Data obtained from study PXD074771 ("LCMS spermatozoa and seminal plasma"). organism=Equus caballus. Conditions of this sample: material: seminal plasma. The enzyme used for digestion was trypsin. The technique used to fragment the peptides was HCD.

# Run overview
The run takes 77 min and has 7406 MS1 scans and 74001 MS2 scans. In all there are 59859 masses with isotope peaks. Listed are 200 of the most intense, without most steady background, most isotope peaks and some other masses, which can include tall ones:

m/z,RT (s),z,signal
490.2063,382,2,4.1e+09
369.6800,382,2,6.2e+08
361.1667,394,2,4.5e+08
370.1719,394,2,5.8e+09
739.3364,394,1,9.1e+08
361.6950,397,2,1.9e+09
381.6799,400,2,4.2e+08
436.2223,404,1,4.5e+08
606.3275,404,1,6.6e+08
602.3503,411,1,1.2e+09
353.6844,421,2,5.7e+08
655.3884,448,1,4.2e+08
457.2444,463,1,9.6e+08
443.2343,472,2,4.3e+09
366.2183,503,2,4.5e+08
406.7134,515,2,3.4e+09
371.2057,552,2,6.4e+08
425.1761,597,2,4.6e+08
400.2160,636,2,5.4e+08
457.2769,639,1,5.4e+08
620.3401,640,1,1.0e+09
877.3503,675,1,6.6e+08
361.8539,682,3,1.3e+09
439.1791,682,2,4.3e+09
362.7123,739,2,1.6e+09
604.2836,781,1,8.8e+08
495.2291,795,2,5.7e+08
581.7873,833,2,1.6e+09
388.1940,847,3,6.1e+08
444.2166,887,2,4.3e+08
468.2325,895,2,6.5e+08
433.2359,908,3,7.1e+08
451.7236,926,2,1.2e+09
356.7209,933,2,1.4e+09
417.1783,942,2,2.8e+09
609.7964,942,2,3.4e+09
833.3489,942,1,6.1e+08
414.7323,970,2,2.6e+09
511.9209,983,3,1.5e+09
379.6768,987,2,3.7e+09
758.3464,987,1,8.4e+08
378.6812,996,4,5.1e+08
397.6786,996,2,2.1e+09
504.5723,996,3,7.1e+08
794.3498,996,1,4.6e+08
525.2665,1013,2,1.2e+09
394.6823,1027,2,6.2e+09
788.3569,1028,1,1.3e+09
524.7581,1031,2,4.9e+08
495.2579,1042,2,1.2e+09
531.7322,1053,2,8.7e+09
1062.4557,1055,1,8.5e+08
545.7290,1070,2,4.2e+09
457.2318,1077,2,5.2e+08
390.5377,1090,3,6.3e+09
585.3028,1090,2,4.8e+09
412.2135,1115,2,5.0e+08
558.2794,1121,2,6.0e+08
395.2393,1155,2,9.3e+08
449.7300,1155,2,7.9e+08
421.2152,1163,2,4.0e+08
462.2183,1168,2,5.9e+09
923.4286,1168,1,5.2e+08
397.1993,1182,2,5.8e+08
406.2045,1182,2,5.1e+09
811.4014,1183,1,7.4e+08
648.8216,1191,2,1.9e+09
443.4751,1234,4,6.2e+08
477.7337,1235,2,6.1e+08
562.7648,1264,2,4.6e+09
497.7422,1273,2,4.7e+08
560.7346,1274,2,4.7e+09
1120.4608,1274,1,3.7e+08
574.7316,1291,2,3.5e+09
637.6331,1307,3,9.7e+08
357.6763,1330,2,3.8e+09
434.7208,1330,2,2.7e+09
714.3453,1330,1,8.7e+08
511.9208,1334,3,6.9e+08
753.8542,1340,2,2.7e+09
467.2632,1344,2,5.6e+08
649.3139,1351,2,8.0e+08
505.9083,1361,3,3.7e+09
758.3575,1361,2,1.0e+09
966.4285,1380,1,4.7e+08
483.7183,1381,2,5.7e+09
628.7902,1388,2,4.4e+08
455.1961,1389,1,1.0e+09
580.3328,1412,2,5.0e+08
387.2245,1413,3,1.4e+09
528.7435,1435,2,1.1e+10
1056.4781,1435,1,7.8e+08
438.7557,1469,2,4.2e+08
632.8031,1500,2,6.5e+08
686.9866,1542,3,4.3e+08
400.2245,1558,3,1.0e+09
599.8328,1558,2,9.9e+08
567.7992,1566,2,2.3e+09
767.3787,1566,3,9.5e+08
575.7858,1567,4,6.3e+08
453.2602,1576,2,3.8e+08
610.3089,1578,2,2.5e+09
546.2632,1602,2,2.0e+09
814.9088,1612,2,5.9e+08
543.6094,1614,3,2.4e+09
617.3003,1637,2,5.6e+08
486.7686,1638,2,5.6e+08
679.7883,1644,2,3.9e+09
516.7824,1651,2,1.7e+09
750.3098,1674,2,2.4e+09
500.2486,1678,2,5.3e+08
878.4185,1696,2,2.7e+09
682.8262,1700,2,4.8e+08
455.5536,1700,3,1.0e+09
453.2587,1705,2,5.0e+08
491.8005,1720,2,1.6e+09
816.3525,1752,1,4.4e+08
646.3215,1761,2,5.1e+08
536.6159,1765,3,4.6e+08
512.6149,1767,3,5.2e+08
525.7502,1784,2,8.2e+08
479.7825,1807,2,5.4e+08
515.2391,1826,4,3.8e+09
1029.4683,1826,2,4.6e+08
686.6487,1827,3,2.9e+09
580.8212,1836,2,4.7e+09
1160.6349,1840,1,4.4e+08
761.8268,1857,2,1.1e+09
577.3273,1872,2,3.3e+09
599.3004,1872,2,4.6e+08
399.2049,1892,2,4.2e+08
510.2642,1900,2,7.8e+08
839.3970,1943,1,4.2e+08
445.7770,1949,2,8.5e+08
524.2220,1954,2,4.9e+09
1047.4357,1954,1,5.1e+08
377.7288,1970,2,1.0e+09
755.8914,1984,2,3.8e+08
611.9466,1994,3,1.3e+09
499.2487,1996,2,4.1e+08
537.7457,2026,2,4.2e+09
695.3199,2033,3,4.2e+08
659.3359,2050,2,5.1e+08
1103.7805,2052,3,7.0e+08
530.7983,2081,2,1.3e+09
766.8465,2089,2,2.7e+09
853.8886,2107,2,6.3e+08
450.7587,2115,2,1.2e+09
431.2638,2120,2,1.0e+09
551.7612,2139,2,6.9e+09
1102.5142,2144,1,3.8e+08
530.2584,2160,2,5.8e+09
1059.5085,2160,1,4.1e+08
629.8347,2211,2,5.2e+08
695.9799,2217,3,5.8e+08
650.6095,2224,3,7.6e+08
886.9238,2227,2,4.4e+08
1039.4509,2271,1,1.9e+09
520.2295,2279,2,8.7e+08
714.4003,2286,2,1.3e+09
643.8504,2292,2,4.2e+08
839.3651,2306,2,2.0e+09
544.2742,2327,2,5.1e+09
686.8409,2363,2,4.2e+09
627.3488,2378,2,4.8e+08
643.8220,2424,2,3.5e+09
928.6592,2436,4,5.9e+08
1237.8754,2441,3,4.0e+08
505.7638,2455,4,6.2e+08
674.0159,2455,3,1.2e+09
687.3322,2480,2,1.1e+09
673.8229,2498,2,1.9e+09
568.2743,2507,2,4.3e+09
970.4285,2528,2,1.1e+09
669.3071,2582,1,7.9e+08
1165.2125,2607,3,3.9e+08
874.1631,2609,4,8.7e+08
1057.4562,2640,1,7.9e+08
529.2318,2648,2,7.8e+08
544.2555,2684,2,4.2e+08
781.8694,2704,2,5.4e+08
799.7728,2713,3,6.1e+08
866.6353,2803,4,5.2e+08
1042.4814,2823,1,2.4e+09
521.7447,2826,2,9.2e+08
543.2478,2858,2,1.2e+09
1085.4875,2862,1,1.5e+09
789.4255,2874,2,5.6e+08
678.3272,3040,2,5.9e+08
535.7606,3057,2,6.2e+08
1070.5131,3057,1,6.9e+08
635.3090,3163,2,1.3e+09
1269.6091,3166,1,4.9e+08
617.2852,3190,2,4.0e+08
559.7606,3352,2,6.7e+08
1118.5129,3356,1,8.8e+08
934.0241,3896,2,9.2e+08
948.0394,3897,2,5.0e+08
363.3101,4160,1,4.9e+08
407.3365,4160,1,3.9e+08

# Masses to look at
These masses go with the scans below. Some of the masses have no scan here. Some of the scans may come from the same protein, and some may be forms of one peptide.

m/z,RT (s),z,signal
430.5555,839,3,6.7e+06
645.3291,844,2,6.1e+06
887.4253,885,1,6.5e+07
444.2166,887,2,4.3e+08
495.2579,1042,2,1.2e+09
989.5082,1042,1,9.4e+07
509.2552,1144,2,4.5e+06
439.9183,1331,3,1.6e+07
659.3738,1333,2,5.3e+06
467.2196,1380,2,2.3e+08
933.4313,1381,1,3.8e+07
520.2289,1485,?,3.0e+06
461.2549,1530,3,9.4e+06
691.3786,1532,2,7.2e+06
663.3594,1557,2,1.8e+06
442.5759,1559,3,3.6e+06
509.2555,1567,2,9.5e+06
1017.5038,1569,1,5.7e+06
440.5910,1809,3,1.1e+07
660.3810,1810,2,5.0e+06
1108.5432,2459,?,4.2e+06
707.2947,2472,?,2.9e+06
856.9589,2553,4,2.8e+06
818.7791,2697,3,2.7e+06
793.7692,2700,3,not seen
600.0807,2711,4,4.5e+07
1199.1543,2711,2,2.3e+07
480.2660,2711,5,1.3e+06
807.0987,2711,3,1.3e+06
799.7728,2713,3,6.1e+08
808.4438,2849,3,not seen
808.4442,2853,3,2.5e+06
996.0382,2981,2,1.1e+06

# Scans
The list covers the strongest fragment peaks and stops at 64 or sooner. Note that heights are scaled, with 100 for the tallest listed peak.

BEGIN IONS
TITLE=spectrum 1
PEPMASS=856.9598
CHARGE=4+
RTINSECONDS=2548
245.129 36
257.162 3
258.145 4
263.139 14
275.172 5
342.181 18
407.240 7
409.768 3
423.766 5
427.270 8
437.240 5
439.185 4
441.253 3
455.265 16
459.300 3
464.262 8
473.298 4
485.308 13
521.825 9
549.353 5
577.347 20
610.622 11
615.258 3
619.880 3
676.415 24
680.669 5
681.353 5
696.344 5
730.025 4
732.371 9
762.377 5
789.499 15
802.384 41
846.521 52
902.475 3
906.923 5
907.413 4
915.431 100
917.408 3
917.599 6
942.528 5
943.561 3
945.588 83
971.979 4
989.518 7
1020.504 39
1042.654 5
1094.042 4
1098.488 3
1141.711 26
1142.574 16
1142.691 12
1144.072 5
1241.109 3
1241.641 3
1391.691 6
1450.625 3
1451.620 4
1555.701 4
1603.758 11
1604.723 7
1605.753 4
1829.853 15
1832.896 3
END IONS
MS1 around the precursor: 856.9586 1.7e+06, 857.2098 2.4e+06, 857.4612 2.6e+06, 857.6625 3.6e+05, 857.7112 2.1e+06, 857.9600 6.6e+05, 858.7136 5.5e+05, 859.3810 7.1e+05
Peaks accounted for: y2 275.172; y4 485.308; y6 732.371; y8 902.475; y9 989.518; y12 1391.691; y12^2+ 696.344; y14 1603.758; y14^2+ 802.384; y16 1829.853; y16^2+ 915.431; y16^3+ 610.622; y17^2+ 971.979; y18^2+ 1020.504; y18^3+ 680.669; y19^2+ 1094.042; b4 407.240; b5 464.262; b6 577.347; b7 676.415; b8 789.499; b9 846.521; b9^2+ 423.766; b10 945.588; b10^2+ 473.298; b11^2+ 521.825; b12 1141.711; b13^2+ 619.880; y2-H2O 257.162; y2-NH3 258.145; y16-NH3^2+ 906.923; a6 549.353; a10 917.599; int PF 245.129; int PFP 342.181; int PIPE 437.240; int PEPD 439.185; int PVPF 441.253; int PFPI 455.265; int PDGC(+57.02)K(+57.02) 615.258
Likeliest peptide: AVVHGIVLGVPVPFPIPEPDGC(+57.02)K(+57.02)SGISC(+57.02)PIQK, probability 75%
Source protein: NPC intracellular cholesterol transporter 2 (NPC2, F7CIW5), if the peptide is right

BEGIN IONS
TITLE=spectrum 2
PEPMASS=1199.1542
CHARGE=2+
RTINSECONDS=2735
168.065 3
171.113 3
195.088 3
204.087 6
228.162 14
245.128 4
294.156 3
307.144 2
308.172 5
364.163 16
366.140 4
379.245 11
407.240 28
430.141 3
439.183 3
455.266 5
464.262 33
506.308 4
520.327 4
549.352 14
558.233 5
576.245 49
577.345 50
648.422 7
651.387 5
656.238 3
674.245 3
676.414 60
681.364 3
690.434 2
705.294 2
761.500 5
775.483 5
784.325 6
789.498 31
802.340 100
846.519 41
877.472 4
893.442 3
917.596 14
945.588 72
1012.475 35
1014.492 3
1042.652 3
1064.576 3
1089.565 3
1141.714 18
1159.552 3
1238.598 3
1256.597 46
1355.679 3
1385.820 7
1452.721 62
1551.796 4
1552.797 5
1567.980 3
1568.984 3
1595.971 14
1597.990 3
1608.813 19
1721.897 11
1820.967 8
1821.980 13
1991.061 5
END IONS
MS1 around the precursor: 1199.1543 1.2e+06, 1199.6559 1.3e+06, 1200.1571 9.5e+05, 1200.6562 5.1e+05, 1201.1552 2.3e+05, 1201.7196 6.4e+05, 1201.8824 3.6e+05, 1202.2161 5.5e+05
Peaks accounted for: y2 307.144; y3 364.163; y5 576.245; y6 705.294; y7 802.340; y9 1012.475; y10 1159.552; y11 1256.597; y12 1355.679; y13 1452.721; y14 1551.796; y15 1608.813; y16 1721.897; y17 1820.967; y19 1991.061; y20^2+ 1064.576; b2 171.113; b4 407.240; b5 464.262; b6 577.345; b7 676.414; b8 789.498; b9 846.519; b10 945.588; b11 1042.652; b12 1141.714; b14 1385.820; b16 1595.971; y5-H2O 558.233; y7-H2O 784.325; y11-H2O 1238.598; a4 379.245; a6 549.352; a7 648.422; a8 761.500; a10 917.596; a16 1567.980; int HG 195.088; int PF 245.128; int VHG 294.156; int HGI 308.172; int PDGC(+57.02) 430.141; int PEPD 439.183; int PFPI 455.266; int PVPFPI 651.387; int PEPDGC(+57.02) 656.238; int PFPIPE 681.364; y14 isotope 1552.797; a16 isotope 1568.984; y17 isotope 1821.980
Likeliest peptide: AVVHGIVLGVPVPFPIPEPDGC(+57.02)K, probability 99%
Source protein: NPC intracellular cholesterol transporter 2 (NPC2, F7CIW5)

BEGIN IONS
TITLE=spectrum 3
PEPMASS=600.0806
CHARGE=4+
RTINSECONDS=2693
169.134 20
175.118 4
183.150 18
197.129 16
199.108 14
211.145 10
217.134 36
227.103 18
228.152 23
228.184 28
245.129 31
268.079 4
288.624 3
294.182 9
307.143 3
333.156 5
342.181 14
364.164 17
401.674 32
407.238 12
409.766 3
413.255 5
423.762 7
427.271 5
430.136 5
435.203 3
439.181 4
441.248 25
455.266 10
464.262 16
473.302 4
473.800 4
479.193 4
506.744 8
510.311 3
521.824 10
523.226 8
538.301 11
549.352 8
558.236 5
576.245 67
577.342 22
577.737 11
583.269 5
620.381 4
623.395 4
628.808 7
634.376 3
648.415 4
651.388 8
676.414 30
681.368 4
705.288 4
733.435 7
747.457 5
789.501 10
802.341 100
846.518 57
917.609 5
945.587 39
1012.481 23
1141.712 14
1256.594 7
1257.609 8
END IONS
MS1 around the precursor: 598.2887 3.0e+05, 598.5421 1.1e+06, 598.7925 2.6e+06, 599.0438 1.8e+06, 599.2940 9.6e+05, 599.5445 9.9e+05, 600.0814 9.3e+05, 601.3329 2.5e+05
The same neutral mass as scan 2, at another charge. Recurring here: scan 2's b12, y2, y3, y5, y6, y7, y9 and y11.
Peaks accounted for: y2 307.143; y3 364.164; y4 479.193; y5 576.245; y5^2+ 288.624; y6 705.288; y7 802.341; y7^2+ 401.674; y9 1012.481; y9^2+ 506.744; y11 1256.594; y11^2+ 628.808; b4 407.238; b5 464.262; b6 577.342; b7 676.414; b8 789.501; b9 846.518; b9^2+ 423.762; b10 945.587; b10^2+ 473.302; b11^2+ 521.824; b12 1141.712; y5-H2O 558.236; a6 549.352; a7 648.415; int VP-CO 169.134; int PI-CO 183.150; int VP 197.129; int PE-CO 199.108; int PI 211.145; int PF-CO 217.134; int PE 227.103; int PF 245.129; int PVP 294.182; int PFP 342.181; int PDGC(+57.02) 430.136; int PEPD 439.181; int PVPF 441.248; int PFPI 455.266; int PVPFP 538.301; int PVPFPI 651.388; b10^2+ isotope 473.800
Likeliest peptide: AVVHGIVLGVPVPFPIPEPDGC(+57.02)K, probability 99%
Source protein: NPC intracellular cholesterol transporter 2 (NPC2, F7CIW5)

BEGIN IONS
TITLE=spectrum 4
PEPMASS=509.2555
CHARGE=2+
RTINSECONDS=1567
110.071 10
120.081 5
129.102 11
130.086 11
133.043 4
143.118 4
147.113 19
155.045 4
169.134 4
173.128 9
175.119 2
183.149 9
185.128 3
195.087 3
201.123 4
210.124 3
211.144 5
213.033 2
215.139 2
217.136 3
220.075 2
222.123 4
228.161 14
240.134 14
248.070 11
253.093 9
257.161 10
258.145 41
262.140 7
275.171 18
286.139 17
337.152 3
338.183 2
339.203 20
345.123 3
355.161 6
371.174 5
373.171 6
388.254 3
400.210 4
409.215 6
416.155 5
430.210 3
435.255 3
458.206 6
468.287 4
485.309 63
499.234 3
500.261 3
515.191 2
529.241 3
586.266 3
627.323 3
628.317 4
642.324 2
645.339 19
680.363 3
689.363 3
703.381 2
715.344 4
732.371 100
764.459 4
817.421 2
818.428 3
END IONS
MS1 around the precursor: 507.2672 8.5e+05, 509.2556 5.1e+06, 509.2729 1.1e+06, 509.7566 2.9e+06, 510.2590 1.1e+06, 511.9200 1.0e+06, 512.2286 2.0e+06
Peaks accounted for: y1 147.113; y2 275.171; y3 388.254; y4 485.309; y5 645.339; y6 732.371; b3 286.139; b4 373.171; y1-H2O 129.102; y1-NH3 130.086; y2-H2O 257.161; y4-NH3 468.287; y5-NH3 628.317; y6-NH3 715.344; b2-H2O 155.045; b4-H2O 355.161; b5-H2O 515.191; a3 258.145; int IS-CO 173.128; int PI-CO 183.149; int IS 201.123; int PI 211.144; int SC(+57.02)-CO 220.075; int SC(+57.02) 248.070; int PIQ 339.203; int SC(+57.02)P 345.123; int C(+57.02)PI 371.174; int ISC(+57.02)P 458.206; int C(+57.02)PIQ 499.234; immonium C(cam) 133.043
Likeliest peptide: (+27.99)-SGISC(+57.02)PIQK, probability 90%
Source protein: NPC intracellular cholesterol transporter 2 (NPC2, F7CIW5)

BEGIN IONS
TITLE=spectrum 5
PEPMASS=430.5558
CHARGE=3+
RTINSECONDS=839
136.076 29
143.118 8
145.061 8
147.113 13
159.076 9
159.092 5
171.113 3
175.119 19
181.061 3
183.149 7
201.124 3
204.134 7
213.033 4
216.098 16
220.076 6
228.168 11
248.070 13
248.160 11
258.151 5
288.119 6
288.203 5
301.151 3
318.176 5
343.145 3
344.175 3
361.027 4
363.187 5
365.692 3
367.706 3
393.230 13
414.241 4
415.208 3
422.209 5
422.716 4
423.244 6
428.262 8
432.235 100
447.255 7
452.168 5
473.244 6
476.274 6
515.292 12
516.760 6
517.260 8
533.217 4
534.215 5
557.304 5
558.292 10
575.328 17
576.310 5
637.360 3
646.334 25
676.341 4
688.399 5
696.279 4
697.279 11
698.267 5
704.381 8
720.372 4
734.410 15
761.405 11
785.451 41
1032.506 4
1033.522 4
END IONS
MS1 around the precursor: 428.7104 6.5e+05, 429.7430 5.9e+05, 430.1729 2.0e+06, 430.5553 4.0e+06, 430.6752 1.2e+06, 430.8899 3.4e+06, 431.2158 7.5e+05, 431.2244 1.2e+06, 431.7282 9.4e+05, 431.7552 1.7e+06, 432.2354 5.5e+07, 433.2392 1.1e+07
Peaks accounted for: y1 147.113; y3 447.255; y5 688.399; y6 785.451; y6^2+ 393.230; y7^2+ 473.244; y8 1032.506; y8^2+ 516.760; b2 145.061; y4-H2O 557.304; y4-NH3 558.292
Likeliest peptide: SGISC(+57.02)PIQK(+57.02)DK, probability 35%; alternatively SGISC(+57.02)PIQKDK(+57.02), probability 20%; alternatively SGISC(+57.02)PIQKD(+57.02)K, probability 20%
Source protein: NPC intracellular cholesterol transporter 2 (NPC2, F7CIW5), if the peptide is right

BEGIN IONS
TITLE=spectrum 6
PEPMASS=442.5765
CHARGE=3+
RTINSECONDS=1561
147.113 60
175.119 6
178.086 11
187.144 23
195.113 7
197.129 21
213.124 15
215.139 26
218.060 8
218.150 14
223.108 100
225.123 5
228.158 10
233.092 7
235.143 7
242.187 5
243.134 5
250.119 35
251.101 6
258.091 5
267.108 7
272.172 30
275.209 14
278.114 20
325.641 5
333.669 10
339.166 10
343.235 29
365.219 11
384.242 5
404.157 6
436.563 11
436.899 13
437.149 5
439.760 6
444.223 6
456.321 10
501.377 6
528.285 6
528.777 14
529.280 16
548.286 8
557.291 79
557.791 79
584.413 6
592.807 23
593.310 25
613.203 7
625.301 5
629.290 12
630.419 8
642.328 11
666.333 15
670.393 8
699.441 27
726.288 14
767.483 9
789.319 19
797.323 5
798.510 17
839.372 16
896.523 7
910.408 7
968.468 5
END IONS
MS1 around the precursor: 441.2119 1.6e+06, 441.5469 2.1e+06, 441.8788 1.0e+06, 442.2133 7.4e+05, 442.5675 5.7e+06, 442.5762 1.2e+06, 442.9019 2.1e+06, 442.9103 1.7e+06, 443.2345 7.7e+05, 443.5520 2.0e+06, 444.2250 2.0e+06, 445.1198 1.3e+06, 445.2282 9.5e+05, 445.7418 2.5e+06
Peaks accounted for: y1 147.113; y3 343.235; y4 456.321; y5 584.413; y6 699.441; y7 798.510; b2 251.101; b2-H2O 233.092; a2 223.108; precursor-NH3^3+ 436.899
Likeliest peptide: SYNYVN(+0.98)KLPVK, probability 99%
Source protein: NPC intracellular cholesterol transporter 2 (NPC2, F7CIW5)

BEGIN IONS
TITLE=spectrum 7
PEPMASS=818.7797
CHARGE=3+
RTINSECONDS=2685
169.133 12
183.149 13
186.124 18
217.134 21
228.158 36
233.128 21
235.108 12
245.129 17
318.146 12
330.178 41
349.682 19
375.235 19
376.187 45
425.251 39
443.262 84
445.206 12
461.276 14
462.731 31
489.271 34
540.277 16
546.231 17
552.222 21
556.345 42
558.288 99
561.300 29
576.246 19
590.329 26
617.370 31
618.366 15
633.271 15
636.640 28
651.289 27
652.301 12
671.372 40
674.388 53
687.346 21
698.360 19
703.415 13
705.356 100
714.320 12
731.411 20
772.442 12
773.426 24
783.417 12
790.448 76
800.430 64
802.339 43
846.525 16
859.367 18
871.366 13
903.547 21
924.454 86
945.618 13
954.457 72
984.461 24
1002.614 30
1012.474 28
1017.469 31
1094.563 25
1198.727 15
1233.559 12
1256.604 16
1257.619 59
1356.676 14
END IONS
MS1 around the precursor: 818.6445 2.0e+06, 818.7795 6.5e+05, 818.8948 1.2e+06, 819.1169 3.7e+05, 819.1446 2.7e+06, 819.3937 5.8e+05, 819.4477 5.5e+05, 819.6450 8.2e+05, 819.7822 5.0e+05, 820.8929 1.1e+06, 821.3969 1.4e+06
Peaks accounted for: y5 576.246; y7 802.339; y9 1012.474; y11 1256.604; b8 846.525; b9 903.547; b10 1002.614; b12 1198.727; b9-H2O^2+ 443.262
Likeliest peptide: AVVH(+57.02)GIVLGVPVPFPIPEPDGC(+57.02)K, probability 35%
Source protein: NPC intracellular cholesterol transporter 2 (NPC2, F7CIW5), if the peptide is right

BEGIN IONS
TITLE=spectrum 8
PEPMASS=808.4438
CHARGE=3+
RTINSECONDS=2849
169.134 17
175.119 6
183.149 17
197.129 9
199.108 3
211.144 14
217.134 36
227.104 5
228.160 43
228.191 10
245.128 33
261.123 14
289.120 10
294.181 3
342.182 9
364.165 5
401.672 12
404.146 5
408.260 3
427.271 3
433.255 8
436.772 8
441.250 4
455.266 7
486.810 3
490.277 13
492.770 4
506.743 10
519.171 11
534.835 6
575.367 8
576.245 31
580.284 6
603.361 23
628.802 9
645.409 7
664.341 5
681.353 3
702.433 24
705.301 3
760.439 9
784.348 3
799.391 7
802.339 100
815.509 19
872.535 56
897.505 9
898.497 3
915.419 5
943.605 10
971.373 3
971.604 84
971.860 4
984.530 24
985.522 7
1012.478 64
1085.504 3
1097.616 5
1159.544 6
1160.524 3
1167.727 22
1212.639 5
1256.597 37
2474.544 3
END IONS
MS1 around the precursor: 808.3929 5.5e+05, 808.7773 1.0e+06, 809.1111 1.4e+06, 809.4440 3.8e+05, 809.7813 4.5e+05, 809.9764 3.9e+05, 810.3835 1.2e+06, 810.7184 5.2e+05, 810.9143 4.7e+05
Compared with scan 2, the neutral mass is about 26.02 Da heavier. The peaks in common include that scan's y3, y5, y7, y9, y10 and y11. Shifted by that mass: scan 2's b2 to 197.129, b4 to 433.255, b5 to 490.277, b6 to 603.361, b7 to 702.433.
Peaks accounted for: y3 364.165; y5 576.245; y7 802.339; y7^2+ 401.672; y8 915.419; y9 1012.478; y9^2+ 506.743; y10 1159.544; y11 1256.597; y11^2+ 628.802; b2 197.129; b4 433.255; b4^2+ 217.134; b5 490.277; b6 603.361; b7 702.433; b8 815.509; b8^2+ 408.260; b9 872.535; b9^2+ 436.772; b10 971.604; b11^2+ 534.835; b12 1167.727; a2 169.134; a6 575.367; a10 943.605; int PI-CO 183.149; int PE-CO 199.108; int PI 211.144; int PE 227.104; int PF 245.128; int PVP 294.181; int PFP 342.182; int PVPF 441.250; int PFPI 455.266
Likeliest peptide: (+26.02)-AVVHGIVLGVPVPFPIPEPDGC(+57.02)K, probability 65%
Source protein: NPC intracellular cholesterol transporter 2 (NPC2, F7CIW5), if the peptide is right

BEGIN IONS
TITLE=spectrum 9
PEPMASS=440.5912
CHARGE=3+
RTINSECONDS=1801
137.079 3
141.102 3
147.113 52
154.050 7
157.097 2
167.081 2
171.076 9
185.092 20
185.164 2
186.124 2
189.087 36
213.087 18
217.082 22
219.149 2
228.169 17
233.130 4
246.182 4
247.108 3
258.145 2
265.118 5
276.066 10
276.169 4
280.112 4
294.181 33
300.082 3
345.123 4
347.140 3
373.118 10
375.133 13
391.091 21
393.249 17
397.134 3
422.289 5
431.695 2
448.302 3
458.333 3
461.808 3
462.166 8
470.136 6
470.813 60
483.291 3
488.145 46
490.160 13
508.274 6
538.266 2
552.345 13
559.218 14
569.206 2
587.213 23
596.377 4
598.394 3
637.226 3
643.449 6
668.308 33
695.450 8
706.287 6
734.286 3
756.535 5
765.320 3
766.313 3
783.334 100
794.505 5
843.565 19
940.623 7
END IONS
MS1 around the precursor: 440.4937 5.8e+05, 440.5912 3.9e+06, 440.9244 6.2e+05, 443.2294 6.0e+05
Peaks accounted for: y1 147.113; y2 246.182; y4 458.333; y5 643.449; y6 756.535; y7 843.565; y7^2+ 422.289; y8 940.623; y8^2+ 470.813; y9^2+ 552.345; b2 217.082; y2-H2O 228.169; y8-H2O^2+ 461.808; a2 189.087; int PSIK(+57.02) 483.291; int PSIK(+57.02)L 596.377; int PSIK(+57.02)LV 695.450
Likeliest peptide: SEYPSIK(+57.02)LVVK, probability 90%
Source protein: NPC intracellular cholesterol transporter 2 (NPC2, F7CIW5)

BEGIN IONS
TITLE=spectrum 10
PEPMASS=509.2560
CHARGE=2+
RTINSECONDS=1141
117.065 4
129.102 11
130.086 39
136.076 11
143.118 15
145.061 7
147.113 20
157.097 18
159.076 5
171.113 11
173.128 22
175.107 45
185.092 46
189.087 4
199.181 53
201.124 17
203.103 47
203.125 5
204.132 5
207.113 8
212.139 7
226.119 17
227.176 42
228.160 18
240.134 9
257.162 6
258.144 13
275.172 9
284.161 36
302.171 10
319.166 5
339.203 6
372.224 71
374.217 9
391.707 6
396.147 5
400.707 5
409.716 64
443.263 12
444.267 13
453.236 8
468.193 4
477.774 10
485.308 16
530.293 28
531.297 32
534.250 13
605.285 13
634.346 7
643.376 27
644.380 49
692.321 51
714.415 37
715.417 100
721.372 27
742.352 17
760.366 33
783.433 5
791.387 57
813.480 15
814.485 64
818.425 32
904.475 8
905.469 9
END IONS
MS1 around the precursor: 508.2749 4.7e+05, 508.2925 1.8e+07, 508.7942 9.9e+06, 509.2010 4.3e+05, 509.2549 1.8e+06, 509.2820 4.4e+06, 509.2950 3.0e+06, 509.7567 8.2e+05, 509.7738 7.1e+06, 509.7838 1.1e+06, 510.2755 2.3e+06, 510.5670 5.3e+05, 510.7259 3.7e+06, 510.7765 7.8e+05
Peaks accounted for: y1 147.113; y2 275.172; y4 485.308; y6 760.366; b2 145.061; b3 258.144; y1-H2O 129.102; y1-NH3 130.086; y2-H2O 257.162; y6-H2O 742.352; b3-H2O 240.134; a2 117.065
Likeliest peptide: SGIS(+27.99)C(+57.02)PIQK, probability 40%
Source protein: NPC intracellular cholesterol transporter 2 (NPC2, F7CIW5), if the peptide is right

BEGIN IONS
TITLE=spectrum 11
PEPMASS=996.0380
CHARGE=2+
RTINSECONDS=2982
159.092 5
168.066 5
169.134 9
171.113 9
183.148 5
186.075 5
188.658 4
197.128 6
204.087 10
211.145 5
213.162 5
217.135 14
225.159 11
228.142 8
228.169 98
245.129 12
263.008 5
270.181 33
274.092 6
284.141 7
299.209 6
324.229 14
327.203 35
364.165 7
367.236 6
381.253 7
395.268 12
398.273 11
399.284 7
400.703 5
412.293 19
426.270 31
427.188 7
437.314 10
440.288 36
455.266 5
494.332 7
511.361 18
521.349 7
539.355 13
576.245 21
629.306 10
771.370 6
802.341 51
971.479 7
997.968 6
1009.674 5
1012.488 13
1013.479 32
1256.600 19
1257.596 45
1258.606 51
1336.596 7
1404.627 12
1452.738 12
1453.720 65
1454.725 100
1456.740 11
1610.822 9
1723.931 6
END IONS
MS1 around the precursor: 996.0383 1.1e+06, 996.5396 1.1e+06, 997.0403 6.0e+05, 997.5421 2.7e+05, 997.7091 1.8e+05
Against scan 3, the neutral mass is about 406.23 Da lighter. Recurring here: scan 3's y3, y5, y7, y9 and y11. Moved by the same mass: that scan's b6 to 171.113 (b2 here), b7 to 270.181 (b3 here), b9 to 440.288 (b5 here), b10 to 539.355 (b6 here).
Peaks accounted for: y3 364.165; y5 576.245; y7 802.341; y9 1012.488; y11 1256.600; b2 171.113; b3 270.181; b5 440.288; b6 539.355; b6-H2O 521.349; a5 412.293; a6 511.361; int LGVP 367.236; int PFPI 455.266
Likeliest peptide: GIVLGVPVPFPIPEPDGC(+57.02)K, probability 98%
Source protein: NPC intracellular cholesterol transporter 2 (NPC2, F7CIW5)

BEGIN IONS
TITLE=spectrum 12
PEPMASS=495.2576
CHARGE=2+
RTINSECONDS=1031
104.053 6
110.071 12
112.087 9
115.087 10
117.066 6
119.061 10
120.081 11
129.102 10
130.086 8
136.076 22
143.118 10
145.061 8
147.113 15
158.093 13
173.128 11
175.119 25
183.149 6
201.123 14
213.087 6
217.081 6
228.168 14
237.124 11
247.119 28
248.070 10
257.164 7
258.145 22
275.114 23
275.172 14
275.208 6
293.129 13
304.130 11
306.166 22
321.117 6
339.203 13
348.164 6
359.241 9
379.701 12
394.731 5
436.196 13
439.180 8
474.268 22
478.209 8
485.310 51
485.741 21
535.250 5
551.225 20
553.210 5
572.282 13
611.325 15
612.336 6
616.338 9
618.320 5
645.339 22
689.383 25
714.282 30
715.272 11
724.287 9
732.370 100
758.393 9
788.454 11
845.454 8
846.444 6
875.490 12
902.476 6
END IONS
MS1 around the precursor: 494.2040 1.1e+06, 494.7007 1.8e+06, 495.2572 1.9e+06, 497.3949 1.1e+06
Relative to scan 4, this peptide measures about 28.00 Da lighter. Recurring here: that scan's y1, y2, y4, y5 and y6. Moved by the same mass: that scan's b3 to 258.145.
Peaks accounted for: y1 147.113; y2 275.172; y4 485.310; y5 645.339; y6 732.370; y7 845.454; y8 902.476; b2 145.061; b3 258.145; y1-H2O 129.102; y1-NH3 130.086; a2 117.066; int PIQ 339.203
Likeliest peptide: SGISC(+57.02)PIQK, probability 99%
Source protein: NPC intracellular cholesterol transporter 2 (NPC2, F7CIW5)

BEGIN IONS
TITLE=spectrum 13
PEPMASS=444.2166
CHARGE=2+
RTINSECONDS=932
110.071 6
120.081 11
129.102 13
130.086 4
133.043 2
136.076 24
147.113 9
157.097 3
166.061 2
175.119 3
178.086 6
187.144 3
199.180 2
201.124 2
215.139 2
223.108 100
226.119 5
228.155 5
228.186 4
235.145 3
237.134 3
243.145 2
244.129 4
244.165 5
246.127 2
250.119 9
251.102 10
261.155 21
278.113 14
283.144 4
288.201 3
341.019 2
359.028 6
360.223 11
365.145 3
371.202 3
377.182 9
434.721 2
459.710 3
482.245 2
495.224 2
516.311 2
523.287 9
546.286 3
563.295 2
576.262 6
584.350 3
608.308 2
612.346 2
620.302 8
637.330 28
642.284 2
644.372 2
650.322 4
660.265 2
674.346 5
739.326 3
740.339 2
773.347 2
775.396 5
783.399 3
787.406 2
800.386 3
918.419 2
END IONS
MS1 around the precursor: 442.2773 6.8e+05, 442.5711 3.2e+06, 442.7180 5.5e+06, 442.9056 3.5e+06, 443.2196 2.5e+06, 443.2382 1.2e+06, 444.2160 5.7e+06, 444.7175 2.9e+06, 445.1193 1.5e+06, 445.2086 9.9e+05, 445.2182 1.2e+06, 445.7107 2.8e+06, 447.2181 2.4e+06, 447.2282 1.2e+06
Against scan 6, the neutral mass is about 438.29 Da lighter. Shared peaks include that scan's b2 and y1. Moved by the same mass: scan 6's y6 to 261.155 (y2 here), y7 to 360.223 (y3 here).
Peaks accounted for: y1 147.113; y2 261.155; y3 360.223; y4 523.287; y5 637.330; y6 800.386; b2 251.102; b3 365.145; y1-H2O 129.102; y1-NH3 130.086; y2-H2O 243.145; y2-NH3 244.129; y5-NH3 620.302; a2 223.108; int YN-CO 250.119; int YN 278.113; int NYV 377.182; immonium Y 136.076
Likeliest peptide: SYNYVNK, probability 99%
Source protein: NPC intracellular cholesterol transporter 2 (NPC2, F7CIW5)

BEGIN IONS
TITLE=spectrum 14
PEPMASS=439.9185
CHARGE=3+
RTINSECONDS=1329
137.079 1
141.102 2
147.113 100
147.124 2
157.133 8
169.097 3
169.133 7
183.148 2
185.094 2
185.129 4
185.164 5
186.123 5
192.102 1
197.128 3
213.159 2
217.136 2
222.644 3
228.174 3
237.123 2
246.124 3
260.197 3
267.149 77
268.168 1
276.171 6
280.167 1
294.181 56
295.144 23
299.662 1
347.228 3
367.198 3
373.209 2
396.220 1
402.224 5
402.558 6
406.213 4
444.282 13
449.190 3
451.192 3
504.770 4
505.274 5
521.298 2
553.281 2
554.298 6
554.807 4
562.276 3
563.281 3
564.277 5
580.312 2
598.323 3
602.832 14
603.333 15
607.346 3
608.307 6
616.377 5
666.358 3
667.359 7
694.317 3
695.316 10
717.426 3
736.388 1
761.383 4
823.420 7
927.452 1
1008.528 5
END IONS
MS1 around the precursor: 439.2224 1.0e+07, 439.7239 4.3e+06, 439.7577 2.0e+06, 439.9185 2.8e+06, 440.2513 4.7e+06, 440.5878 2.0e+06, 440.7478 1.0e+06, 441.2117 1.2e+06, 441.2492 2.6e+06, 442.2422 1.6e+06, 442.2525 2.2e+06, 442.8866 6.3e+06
Peaks accounted for: y1 147.113; y2 260.197; y3 347.228; y4 444.282; y4^2+ 222.644; y5 607.346; y6 736.388; y7 823.420; y8 1008.528; y8^2+ 504.770; y10^2+ 602.832; y10^3+ 402.224; a2 183.148; int PVK(+57.02)SE 598.323; int PVK(+57.02)SEY 761.383; y10^3+ isotope 402.558; y8^2+ isotope 505.274; y10^2+ isotope 603.333
Likeliest peptide: LPVK(+57.02)SEYPSIK, probability 90%
Source protein: NPC intracellular cholesterol transporter 2 (NPC2, F7CIW5)

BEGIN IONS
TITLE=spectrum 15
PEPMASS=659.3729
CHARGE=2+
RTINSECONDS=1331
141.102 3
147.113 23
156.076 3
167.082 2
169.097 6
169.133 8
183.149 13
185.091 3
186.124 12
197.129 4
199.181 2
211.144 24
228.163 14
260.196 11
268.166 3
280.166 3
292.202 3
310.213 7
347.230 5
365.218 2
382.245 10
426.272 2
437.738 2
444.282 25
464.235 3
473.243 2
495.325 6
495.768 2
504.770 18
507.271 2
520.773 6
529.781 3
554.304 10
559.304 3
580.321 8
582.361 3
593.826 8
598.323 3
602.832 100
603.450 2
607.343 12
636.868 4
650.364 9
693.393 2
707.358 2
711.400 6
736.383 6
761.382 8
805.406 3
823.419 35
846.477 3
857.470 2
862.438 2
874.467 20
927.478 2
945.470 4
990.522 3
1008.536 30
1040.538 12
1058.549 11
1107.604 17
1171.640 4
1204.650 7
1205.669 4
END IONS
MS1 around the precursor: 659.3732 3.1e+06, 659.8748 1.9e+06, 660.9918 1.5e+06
Same neutral mass as scan 14, at another charge and at about the same time. Shared peaks include that scan's y3, y4, y5, y6, y7, y8, y8^2+ and y10^2+.
Peaks accounted for: y1 147.113; y2 260.196; y3 347.230; y4 444.282; y5 607.343; y6 736.383; y7 823.419; y8 1008.536; y8^2+ 504.770; y9 1107.604; y9^2+ 554.304; y10 1204.650; y10^2+ 602.832; b2 211.144; b3 310.213; b4 495.325; b5 582.361; b6 711.400; b7 874.467; b7^2+ 437.738; b9 1058.549; b9^2+ 529.781; b10 1171.640; y4-H2O 426.272; y7-H2O 805.406; y8-H2O 990.522; y8-H2O^2+ 495.768; y10-H2O^2+ 593.826; b3-H2O 292.202; b6-H2O 693.393; b9-H2O 1040.538; b9-H2O^2+ 520.773; a2 183.149; a7 846.477; precursor-H2O^2+ 650.364; int PS-H2O 167.082; int PV-CO 169.133; int PS 185.091; int PV 197.129; int PVK(+57.02) 382.245; int PVK(+57.02)SE 598.323; int PVK(+57.02)SEY 761.382
Likeliest peptide: LPVK(+57.02)SEYPSIK, probability 90%
Source protein: NPC intracellular cholesterol transporter 2 (NPC2, F7CIW5)

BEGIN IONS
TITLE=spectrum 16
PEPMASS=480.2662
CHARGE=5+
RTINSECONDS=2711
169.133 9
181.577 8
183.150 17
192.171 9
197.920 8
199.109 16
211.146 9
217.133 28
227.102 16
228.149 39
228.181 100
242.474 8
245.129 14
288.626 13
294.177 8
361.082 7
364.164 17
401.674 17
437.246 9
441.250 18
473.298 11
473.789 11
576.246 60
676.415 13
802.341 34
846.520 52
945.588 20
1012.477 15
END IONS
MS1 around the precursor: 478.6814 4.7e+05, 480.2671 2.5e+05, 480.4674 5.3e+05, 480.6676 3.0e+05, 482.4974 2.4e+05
The same neutral mass as scan 2, in a different charge state and at about the same time. The peaks in common include scan 2's b7, b9, b10, y3, y5, y7 and y9.
Peaks accounted for: y3 364.164; y5 576.246; y5^2+ 288.626; y7 802.341; y7^2+ 401.674; y9 1012.477; b7 676.415; b9 846.520; b10 945.588; b10^2+ 473.298; int PI-CO 183.150; int PE-CO 199.109; int PI 211.146; int PF-CO 217.133; int PE 227.102; int PF 245.129; int PVPF 441.250
Likeliest peptide: AVVHGIVLGVPVPFPIPEPDGC(+57.02)K, probability 90%
Source protein: NPC intracellular cholesterol transporter 2 (NPC2, F7CIW5)

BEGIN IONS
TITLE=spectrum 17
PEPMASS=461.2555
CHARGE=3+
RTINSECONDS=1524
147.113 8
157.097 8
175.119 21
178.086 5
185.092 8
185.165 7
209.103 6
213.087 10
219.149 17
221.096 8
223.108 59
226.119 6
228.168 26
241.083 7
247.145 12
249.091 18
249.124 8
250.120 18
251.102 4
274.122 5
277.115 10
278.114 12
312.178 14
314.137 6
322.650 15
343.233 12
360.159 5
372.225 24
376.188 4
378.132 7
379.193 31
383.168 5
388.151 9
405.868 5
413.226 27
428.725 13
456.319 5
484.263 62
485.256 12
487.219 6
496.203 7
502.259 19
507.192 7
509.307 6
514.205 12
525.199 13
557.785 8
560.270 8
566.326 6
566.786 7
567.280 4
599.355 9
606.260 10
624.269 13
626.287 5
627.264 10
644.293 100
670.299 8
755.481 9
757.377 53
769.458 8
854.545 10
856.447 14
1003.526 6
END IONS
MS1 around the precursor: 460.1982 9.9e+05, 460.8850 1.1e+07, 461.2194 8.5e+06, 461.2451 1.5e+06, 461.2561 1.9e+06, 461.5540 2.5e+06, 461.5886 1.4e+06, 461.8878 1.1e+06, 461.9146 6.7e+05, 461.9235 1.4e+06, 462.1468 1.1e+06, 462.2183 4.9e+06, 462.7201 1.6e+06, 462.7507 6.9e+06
Peaks accounted for: y1 147.113; y3 343.233; y4 456.319; y6 755.481; y7 854.545; y8^2+ 509.307; y9^2+ 566.326; b2 251.102; y2-H2O 228.168; b9-NH3^2+ 560.270; a2 223.108
Likeliest peptide: SYNYVNK(+57.02)LPVK, probability 40%
Source protein: NPC intracellular cholesterol transporter 2 (NPC2, F7CIW5), if the peptide is right

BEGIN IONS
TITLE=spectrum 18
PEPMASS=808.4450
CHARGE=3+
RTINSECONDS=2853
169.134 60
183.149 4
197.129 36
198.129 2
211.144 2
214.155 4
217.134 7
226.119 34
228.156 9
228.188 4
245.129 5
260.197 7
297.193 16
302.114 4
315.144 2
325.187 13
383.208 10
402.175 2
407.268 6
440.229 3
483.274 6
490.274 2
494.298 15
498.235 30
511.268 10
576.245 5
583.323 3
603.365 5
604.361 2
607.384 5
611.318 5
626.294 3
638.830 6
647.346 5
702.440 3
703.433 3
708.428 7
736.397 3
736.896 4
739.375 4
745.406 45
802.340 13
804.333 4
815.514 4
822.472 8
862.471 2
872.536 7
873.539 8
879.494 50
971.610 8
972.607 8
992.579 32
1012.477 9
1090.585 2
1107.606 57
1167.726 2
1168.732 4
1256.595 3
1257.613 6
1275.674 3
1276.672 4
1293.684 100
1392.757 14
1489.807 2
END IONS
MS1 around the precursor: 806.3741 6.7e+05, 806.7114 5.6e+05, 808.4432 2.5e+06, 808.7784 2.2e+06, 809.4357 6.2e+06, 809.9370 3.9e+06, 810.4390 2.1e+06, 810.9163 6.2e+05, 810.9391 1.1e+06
Relative to scan 16, this peptide measures about 26.02 Da heavier. Recurring here: scan 16's y5, y7 and y9. Shifted by that mass: scan 16's b9 to 872.536, b10 to 971.610.
Peaks accounted for: y5 576.245; y7 802.340; y9 1012.477; y11 1256.595; b2 197.129; b4^2+ 217.134; b5 490.274; b6 603.365; b8 815.514; b9 872.536; b10 971.610; b12 1167.726; a2 169.134; b9 isotope 873.539; b10 isotope 972.607
Likeliest peptide: (+26.02)-AVVHGIVLGVPVPFPIPEPDGC(+57.02)K, probability 55%
Source protein: NPC intracellular cholesterol transporter 2 (NPC2, F7CIW5), if the peptide is right

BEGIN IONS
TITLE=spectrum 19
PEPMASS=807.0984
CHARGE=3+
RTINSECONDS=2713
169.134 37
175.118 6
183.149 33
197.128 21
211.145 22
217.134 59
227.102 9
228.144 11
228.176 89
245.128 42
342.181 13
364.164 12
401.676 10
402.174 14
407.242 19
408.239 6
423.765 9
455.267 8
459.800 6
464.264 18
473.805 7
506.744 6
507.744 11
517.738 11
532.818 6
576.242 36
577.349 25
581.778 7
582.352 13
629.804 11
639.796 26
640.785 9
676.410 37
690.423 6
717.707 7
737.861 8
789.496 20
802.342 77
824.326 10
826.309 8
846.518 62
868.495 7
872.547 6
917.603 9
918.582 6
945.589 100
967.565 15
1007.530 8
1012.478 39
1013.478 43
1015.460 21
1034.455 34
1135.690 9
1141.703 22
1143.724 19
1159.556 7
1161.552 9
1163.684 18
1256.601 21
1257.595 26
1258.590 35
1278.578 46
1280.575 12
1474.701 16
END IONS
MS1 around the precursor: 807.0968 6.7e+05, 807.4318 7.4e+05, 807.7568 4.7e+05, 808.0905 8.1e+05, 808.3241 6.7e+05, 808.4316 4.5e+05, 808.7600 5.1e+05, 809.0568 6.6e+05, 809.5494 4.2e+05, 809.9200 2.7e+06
Peaks accounted for: no assignments
Likeliest peptide: none found

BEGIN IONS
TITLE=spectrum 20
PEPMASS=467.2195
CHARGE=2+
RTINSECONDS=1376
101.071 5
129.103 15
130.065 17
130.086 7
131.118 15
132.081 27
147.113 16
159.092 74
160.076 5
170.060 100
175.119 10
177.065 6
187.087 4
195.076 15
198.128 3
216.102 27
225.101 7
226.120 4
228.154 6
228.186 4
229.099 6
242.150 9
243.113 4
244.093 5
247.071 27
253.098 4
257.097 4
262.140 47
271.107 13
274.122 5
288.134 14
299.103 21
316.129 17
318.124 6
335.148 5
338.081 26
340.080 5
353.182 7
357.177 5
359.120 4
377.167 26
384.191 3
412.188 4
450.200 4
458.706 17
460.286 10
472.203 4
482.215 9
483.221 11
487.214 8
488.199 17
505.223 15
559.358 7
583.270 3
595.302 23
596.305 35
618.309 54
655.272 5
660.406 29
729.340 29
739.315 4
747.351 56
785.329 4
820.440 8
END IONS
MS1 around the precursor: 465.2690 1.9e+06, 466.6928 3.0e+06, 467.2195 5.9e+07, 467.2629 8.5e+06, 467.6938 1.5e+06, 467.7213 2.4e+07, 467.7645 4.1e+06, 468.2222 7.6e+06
Peaks accounted for: y1 147.113; y2 262.140; y3 377.167; y4 505.223; y5 618.309; y6 747.351; b2 316.129; y1-H2O 129.103; y1-NH3 130.086; y4-H2O 487.214; y4-NH3 488.199; y6-H2O 729.340; b5-NH3 655.272; a2 288.134; precursor-NH3^2+ 458.706; int LQ 242.150; int QD 244.093; int LQD 357.177; int QDD 359.120; int LQDD 472.203; immonium Q 101.071; immonium W 159.092
Likeliest peptide: WELQDDK, probability 99%
Source protein: NPC intracellular cholesterol transporter 2 (NPC2, F7CIW5)
Further peaks fit a co-eluting peptide: LC(+57.02)TVATLR (2+, m/z 467.26): y1 175.119; b2 274.122; y4 460.286; y5 559.358; y6 660.406; y7 820.440

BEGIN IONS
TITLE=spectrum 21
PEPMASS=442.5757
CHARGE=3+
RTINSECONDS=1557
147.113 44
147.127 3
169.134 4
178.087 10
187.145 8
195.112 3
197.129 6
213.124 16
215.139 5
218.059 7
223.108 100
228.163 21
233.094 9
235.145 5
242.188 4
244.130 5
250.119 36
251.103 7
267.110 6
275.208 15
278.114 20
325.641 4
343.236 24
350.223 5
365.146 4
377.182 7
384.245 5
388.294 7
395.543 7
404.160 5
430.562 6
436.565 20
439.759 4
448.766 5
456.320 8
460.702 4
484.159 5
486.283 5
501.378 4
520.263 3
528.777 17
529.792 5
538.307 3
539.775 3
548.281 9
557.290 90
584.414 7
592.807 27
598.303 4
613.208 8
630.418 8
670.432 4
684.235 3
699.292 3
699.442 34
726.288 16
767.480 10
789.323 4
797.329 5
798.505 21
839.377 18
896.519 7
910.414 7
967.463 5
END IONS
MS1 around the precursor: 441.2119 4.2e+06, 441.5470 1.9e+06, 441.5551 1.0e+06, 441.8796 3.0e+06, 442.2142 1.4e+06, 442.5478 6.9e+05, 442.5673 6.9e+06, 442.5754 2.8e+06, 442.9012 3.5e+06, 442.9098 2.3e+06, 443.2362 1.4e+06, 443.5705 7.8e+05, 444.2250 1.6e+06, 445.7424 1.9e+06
Same precursor as scan 6 and at about the same time. The peaks in common include scan 6's b2, y1, y3, y4, y5, y6 and y7.
Peaks accounted for: y1 147.113; y3 343.236; y4 456.320; y5 584.414; y6 699.442; y6^2+ 350.223; y7 798.505; y9^2+ 538.307; b2 251.103; b3 365.146; y9-NH3^2+ 529.792; b2-H2O 233.094; a2 223.108; precursor-H2O^3+ 436.565; int NYV 377.182
Likeliest peptide: SYNYVN(+0.98)KLPVK, probability 99%
Source protein: NPC intracellular cholesterol transporter 2 (NPC2, F7CIW5)

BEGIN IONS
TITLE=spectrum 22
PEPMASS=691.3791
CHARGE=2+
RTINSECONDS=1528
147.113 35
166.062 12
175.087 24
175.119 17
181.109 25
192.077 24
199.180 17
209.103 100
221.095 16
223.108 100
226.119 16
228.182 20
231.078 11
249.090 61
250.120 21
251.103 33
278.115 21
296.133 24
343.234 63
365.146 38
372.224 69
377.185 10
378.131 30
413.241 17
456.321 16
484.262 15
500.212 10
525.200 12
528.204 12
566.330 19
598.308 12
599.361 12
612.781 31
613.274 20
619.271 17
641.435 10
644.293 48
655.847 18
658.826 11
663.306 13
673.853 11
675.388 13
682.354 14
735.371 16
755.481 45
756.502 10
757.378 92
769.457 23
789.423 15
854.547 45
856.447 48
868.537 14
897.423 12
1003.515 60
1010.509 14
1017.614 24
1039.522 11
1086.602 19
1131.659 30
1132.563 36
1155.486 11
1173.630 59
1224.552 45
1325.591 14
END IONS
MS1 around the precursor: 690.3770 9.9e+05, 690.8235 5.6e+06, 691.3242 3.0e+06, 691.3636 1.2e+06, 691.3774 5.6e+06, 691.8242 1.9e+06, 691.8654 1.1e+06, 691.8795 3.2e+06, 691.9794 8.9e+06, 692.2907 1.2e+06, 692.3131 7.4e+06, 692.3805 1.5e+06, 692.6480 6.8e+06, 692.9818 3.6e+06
Relative to scan 6, the neutral mass is about 56.04 Da heavier. Shared peaks include that scan's b2, y1, y3 and y4. Shifted by that mass: scan 6's y6 to 755.481, y7 to 854.547.
Peaks accounted for: y1 147.113; y3 343.234; y4 456.321; y5 641.435; y6 755.481; y7 854.547; y8 1017.614; y9 1131.659; y9^2+ 566.330; b2 251.103; b3 365.146; b4 528.204; b8 1039.522; a2 223.108; a4 500.212; int NYV 377.185
Likeliest peptide: SYNYVNK(+57.02)LPVK, probability 90%
Source protein: NPC intracellular cholesterol transporter 2 (NPC2, F7CIW5)

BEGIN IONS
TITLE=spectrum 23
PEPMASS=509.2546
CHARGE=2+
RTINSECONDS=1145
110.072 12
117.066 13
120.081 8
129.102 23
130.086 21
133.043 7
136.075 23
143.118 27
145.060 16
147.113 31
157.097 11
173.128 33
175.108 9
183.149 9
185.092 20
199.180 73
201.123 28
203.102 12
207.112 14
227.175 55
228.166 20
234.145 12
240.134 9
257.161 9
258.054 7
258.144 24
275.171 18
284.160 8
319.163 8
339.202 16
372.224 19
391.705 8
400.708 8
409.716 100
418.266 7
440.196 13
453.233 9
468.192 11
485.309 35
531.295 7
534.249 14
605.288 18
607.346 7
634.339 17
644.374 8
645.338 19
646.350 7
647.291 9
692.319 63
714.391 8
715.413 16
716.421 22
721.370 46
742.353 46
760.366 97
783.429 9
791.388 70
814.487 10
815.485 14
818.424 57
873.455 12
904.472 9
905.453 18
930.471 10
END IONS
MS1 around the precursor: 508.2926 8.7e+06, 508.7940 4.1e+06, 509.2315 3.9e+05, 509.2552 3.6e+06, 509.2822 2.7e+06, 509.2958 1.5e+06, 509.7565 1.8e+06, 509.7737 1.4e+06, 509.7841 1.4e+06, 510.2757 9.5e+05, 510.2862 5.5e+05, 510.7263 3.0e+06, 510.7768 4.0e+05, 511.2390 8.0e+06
The same precursor as scan 4, but 7 min earlier. A modification may sit on another residue here, which would move the fragments between the two sites. Shared peaks include scan 4's y1, y2, y4 and y5.
Peaks accounted for: y1 147.113; y2 275.171; y4 485.309; y5 645.338; y6 760.366; y7 873.455; y8 930.471; b2 145.060; b3 258.144; y1-H2O 129.102; y1-NH3 130.086; y2-H2O 257.161; y6-H2O 742.353; b3-H2O 240.134; a2 117.066; int PIQ 339.202; immonium C(cam) 133.043
Likeliest peptide: SGIS(+27.99)C(+57.02)PIQK, probability 90%
Source protein: NPC intracellular cholesterol transporter 2 (NPC2, F7CIW5)

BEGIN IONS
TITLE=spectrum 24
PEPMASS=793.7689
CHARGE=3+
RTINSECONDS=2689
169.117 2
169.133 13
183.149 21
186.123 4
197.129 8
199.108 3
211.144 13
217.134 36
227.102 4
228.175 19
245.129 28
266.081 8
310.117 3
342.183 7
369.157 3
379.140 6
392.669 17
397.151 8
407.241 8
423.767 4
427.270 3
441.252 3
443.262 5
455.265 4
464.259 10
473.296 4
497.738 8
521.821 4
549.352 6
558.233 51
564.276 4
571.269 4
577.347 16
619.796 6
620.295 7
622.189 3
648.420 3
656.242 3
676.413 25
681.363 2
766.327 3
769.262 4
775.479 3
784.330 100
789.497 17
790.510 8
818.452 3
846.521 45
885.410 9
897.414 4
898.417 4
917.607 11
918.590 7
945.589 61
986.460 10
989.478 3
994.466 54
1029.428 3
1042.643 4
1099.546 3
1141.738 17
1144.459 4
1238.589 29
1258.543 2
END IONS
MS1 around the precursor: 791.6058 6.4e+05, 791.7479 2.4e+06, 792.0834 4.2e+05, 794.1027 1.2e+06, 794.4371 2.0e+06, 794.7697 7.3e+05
Against scan 3, the neutral mass is about 18.01 Da lighter. Recurring here: scan 3's b6, b7, b8, b9, b9^2+, b10, b10^2+ and b11^2+. Moved by the same mass, divided by the ion's charge: scan 3's y5 to 558.233, y7 to 784.330, y7^2+ to 392.669, y9 to 994.466, y9^2+ to 497.738.
Peaks accounted for: y5 558.233; y7 784.330; y7^2+ 392.669; y8 897.414; y9 994.466; y9^2+ 497.738; y10^2+ 571.269; y11 1238.589; y11^2+ 619.796; b4 407.241; b5 464.259; b6 577.347; b7 676.413; b8 789.497; b9 846.521; b9^2+ 423.767; b10 945.589; b10^2+ 473.296; b11 1042.643; b11^2+ 521.821; y7-H2O 766.327; a6 549.352; a7 648.420; int VP-CO 169.133; int PI-CO 183.149; int VP 197.129; int PE-CO 199.108; int PI 211.144; int PF-CO 217.134; int PE 227.102; int PF 245.129; int PFP 342.183; int PVPF 441.252; int PFPI 455.265; int PFPIPE 681.363; y11^2+ isotope 620.295; y8 isotope 898.417
Likeliest peptide: AVVHGIVLGVPVPFPIPEPD(-18.01)GC(+57.02)K, probability 85%
Source protein: NPC intracellular cholesterol transporter 2 (NPC2, F7CIW5)

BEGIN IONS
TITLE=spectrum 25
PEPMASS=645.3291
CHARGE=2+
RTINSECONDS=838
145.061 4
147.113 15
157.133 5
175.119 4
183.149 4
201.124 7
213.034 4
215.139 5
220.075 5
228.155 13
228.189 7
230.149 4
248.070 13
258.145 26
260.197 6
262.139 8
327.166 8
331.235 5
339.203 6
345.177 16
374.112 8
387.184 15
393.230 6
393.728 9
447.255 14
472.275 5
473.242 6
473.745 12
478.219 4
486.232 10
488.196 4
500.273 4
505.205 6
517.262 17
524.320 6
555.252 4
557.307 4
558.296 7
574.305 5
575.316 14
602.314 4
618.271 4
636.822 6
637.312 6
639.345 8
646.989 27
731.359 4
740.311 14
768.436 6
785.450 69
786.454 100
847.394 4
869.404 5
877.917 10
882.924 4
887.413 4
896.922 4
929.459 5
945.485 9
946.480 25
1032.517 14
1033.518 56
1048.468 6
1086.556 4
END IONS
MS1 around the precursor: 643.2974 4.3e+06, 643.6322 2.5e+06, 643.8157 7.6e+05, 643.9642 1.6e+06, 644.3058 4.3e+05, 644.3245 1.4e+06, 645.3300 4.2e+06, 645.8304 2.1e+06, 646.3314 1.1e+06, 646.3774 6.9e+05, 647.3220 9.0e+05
Relative to scan 12, this peptide measures about 300.14 Da heavier. Shared peaks include that scan's b2, b3 and y1. Moved by the same mass: that scan's y2 to 575.316 (y4 here), y4 to 785.450 (y6 here), y5 to 945.485 (y7 here), y6 to 1032.517 (y8 here).
Peaks accounted for: y1 147.113; y2 262.139; y3 447.255; y4 575.316; y6 785.450; y6^2+ 393.230; y7 945.485; y7^2+ 473.242; y8 1032.517; b2 145.061; b3 258.145; b4 345.177; b5 505.205; y4-H2O 557.307; y4-NH3 558.296; b4-H2O 327.166; a3 230.149; precursor-NH3^2+ 636.822; int PIQ 339.203; int PIQK(+57.02) 524.320; int PIQK(+57.02)D 639.345
Likeliest peptide: SGISC(+57.02)PIQK(+57.02)DK, probability 75%
Source protein: NPC intracellular cholesterol transporter 2 (NPC2, F7CIW5), if the peptide is right

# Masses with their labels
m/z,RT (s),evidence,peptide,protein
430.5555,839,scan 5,SGISC(+57.02)PIQK(+57.02)DK (only a guess),"NPC2, if the peptide is right"
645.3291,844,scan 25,SGISC(+57.02)PIQK(+57.02)DK (uncertain),"NPC2, if the peptide is right"
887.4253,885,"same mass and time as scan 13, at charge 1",SYNYVNK,NPC2
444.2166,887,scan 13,SYNYVNK,NPC2
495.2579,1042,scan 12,SGISC(+57.02)PIQK,NPC2
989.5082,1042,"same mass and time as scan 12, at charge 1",SGISC(+57.02)PIQK,NPC2
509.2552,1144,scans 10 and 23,SGIS(+27.99)C(+57.02)PIQK,NPC2
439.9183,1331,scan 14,LPVK(+57.02)SEYPSIK,NPC2
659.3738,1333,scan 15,LPVK(+57.02)SEYPSIK,NPC2
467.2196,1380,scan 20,WELQDDK,NPC2
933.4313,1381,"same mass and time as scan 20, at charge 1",WELQDDK,NPC2
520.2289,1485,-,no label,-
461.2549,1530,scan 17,SYNYVNK(+57.02)LPVK (only a guess),"NPC2, if the peptide is right"
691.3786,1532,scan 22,SYNYVNK(+57.02)LPVK,NPC2
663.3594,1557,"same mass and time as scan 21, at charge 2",SYNYVN(+0.98)KLPVK,NPC2
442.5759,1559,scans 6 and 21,SYNYVN(+0.98)KLPVK,NPC2
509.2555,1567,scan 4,(+27.99)-SGISC(+57.02)PIQK,NPC2
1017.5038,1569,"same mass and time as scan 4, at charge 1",(+27.99)-SGISC(+57.02)PIQK,NPC2
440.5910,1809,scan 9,SEYPSIK(+57.02)LVVK,NPC2
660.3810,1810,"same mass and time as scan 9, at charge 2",SEYPSIK(+57.02)LVVK,NPC2
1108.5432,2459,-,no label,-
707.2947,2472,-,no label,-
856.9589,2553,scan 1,AVVHGIVLGVPVPFPIPEPDGC(+57.02)K(+57.02)SGISC(+57.02)PIQK (uncertain),"NPC2, if the peptide is right"
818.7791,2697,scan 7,AVVH(+57.02)GIVLGVPVPFPIPEPDGC(+57.02)K (only a guess),"NPC2, if the peptide is right"
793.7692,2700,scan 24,AVVHGIVLGVPVPFPIPEPD(-18.01)GC(+57.02)K,NPC2
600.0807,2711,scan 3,AVVHGIVLGVPVPFPIPEPDGC(+57.02)K,NPC2
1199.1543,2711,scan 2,AVVHGIVLGVPVPFPIPEPDGC(+57.02)K,NPC2
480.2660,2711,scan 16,AVVHGIVLGVPVPFPIPEPDGC(+57.02)K,NPC2
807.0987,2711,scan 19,no label,-
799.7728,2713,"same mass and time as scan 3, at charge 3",AVVHGIVLGVPVPFPIPEPDGC(+57.02)K,NPC2
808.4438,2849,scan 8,(+26.02)-AVVHGIVLGVPVPFPIPEPDGC(+57.02)K (uncertain),"NPC2, if the peptide is right"
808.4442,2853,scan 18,(+26.02)-AVVHGIVLGVPVPFPIPEPDGC(+57.02)K (uncertain),"NPC2, if the peptide is right"
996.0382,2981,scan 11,GIVLGVPVPFPIPEPDGC(+57.02)K,NPC2

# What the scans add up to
- Scans 2, 3, 4, 6, 9, 11, 12, 13, 14, 15, 16, 20, 21, 22, 23 and 24: 8 peptides of NPC intracellular cholesterol transporter 2 (NPC2, F7CIW5). These scans cover residues 72-103 and 106-134 of its 172 residues. Scans 1, 5, 7, 8, 10, 17, 18 and 25 may belong here too.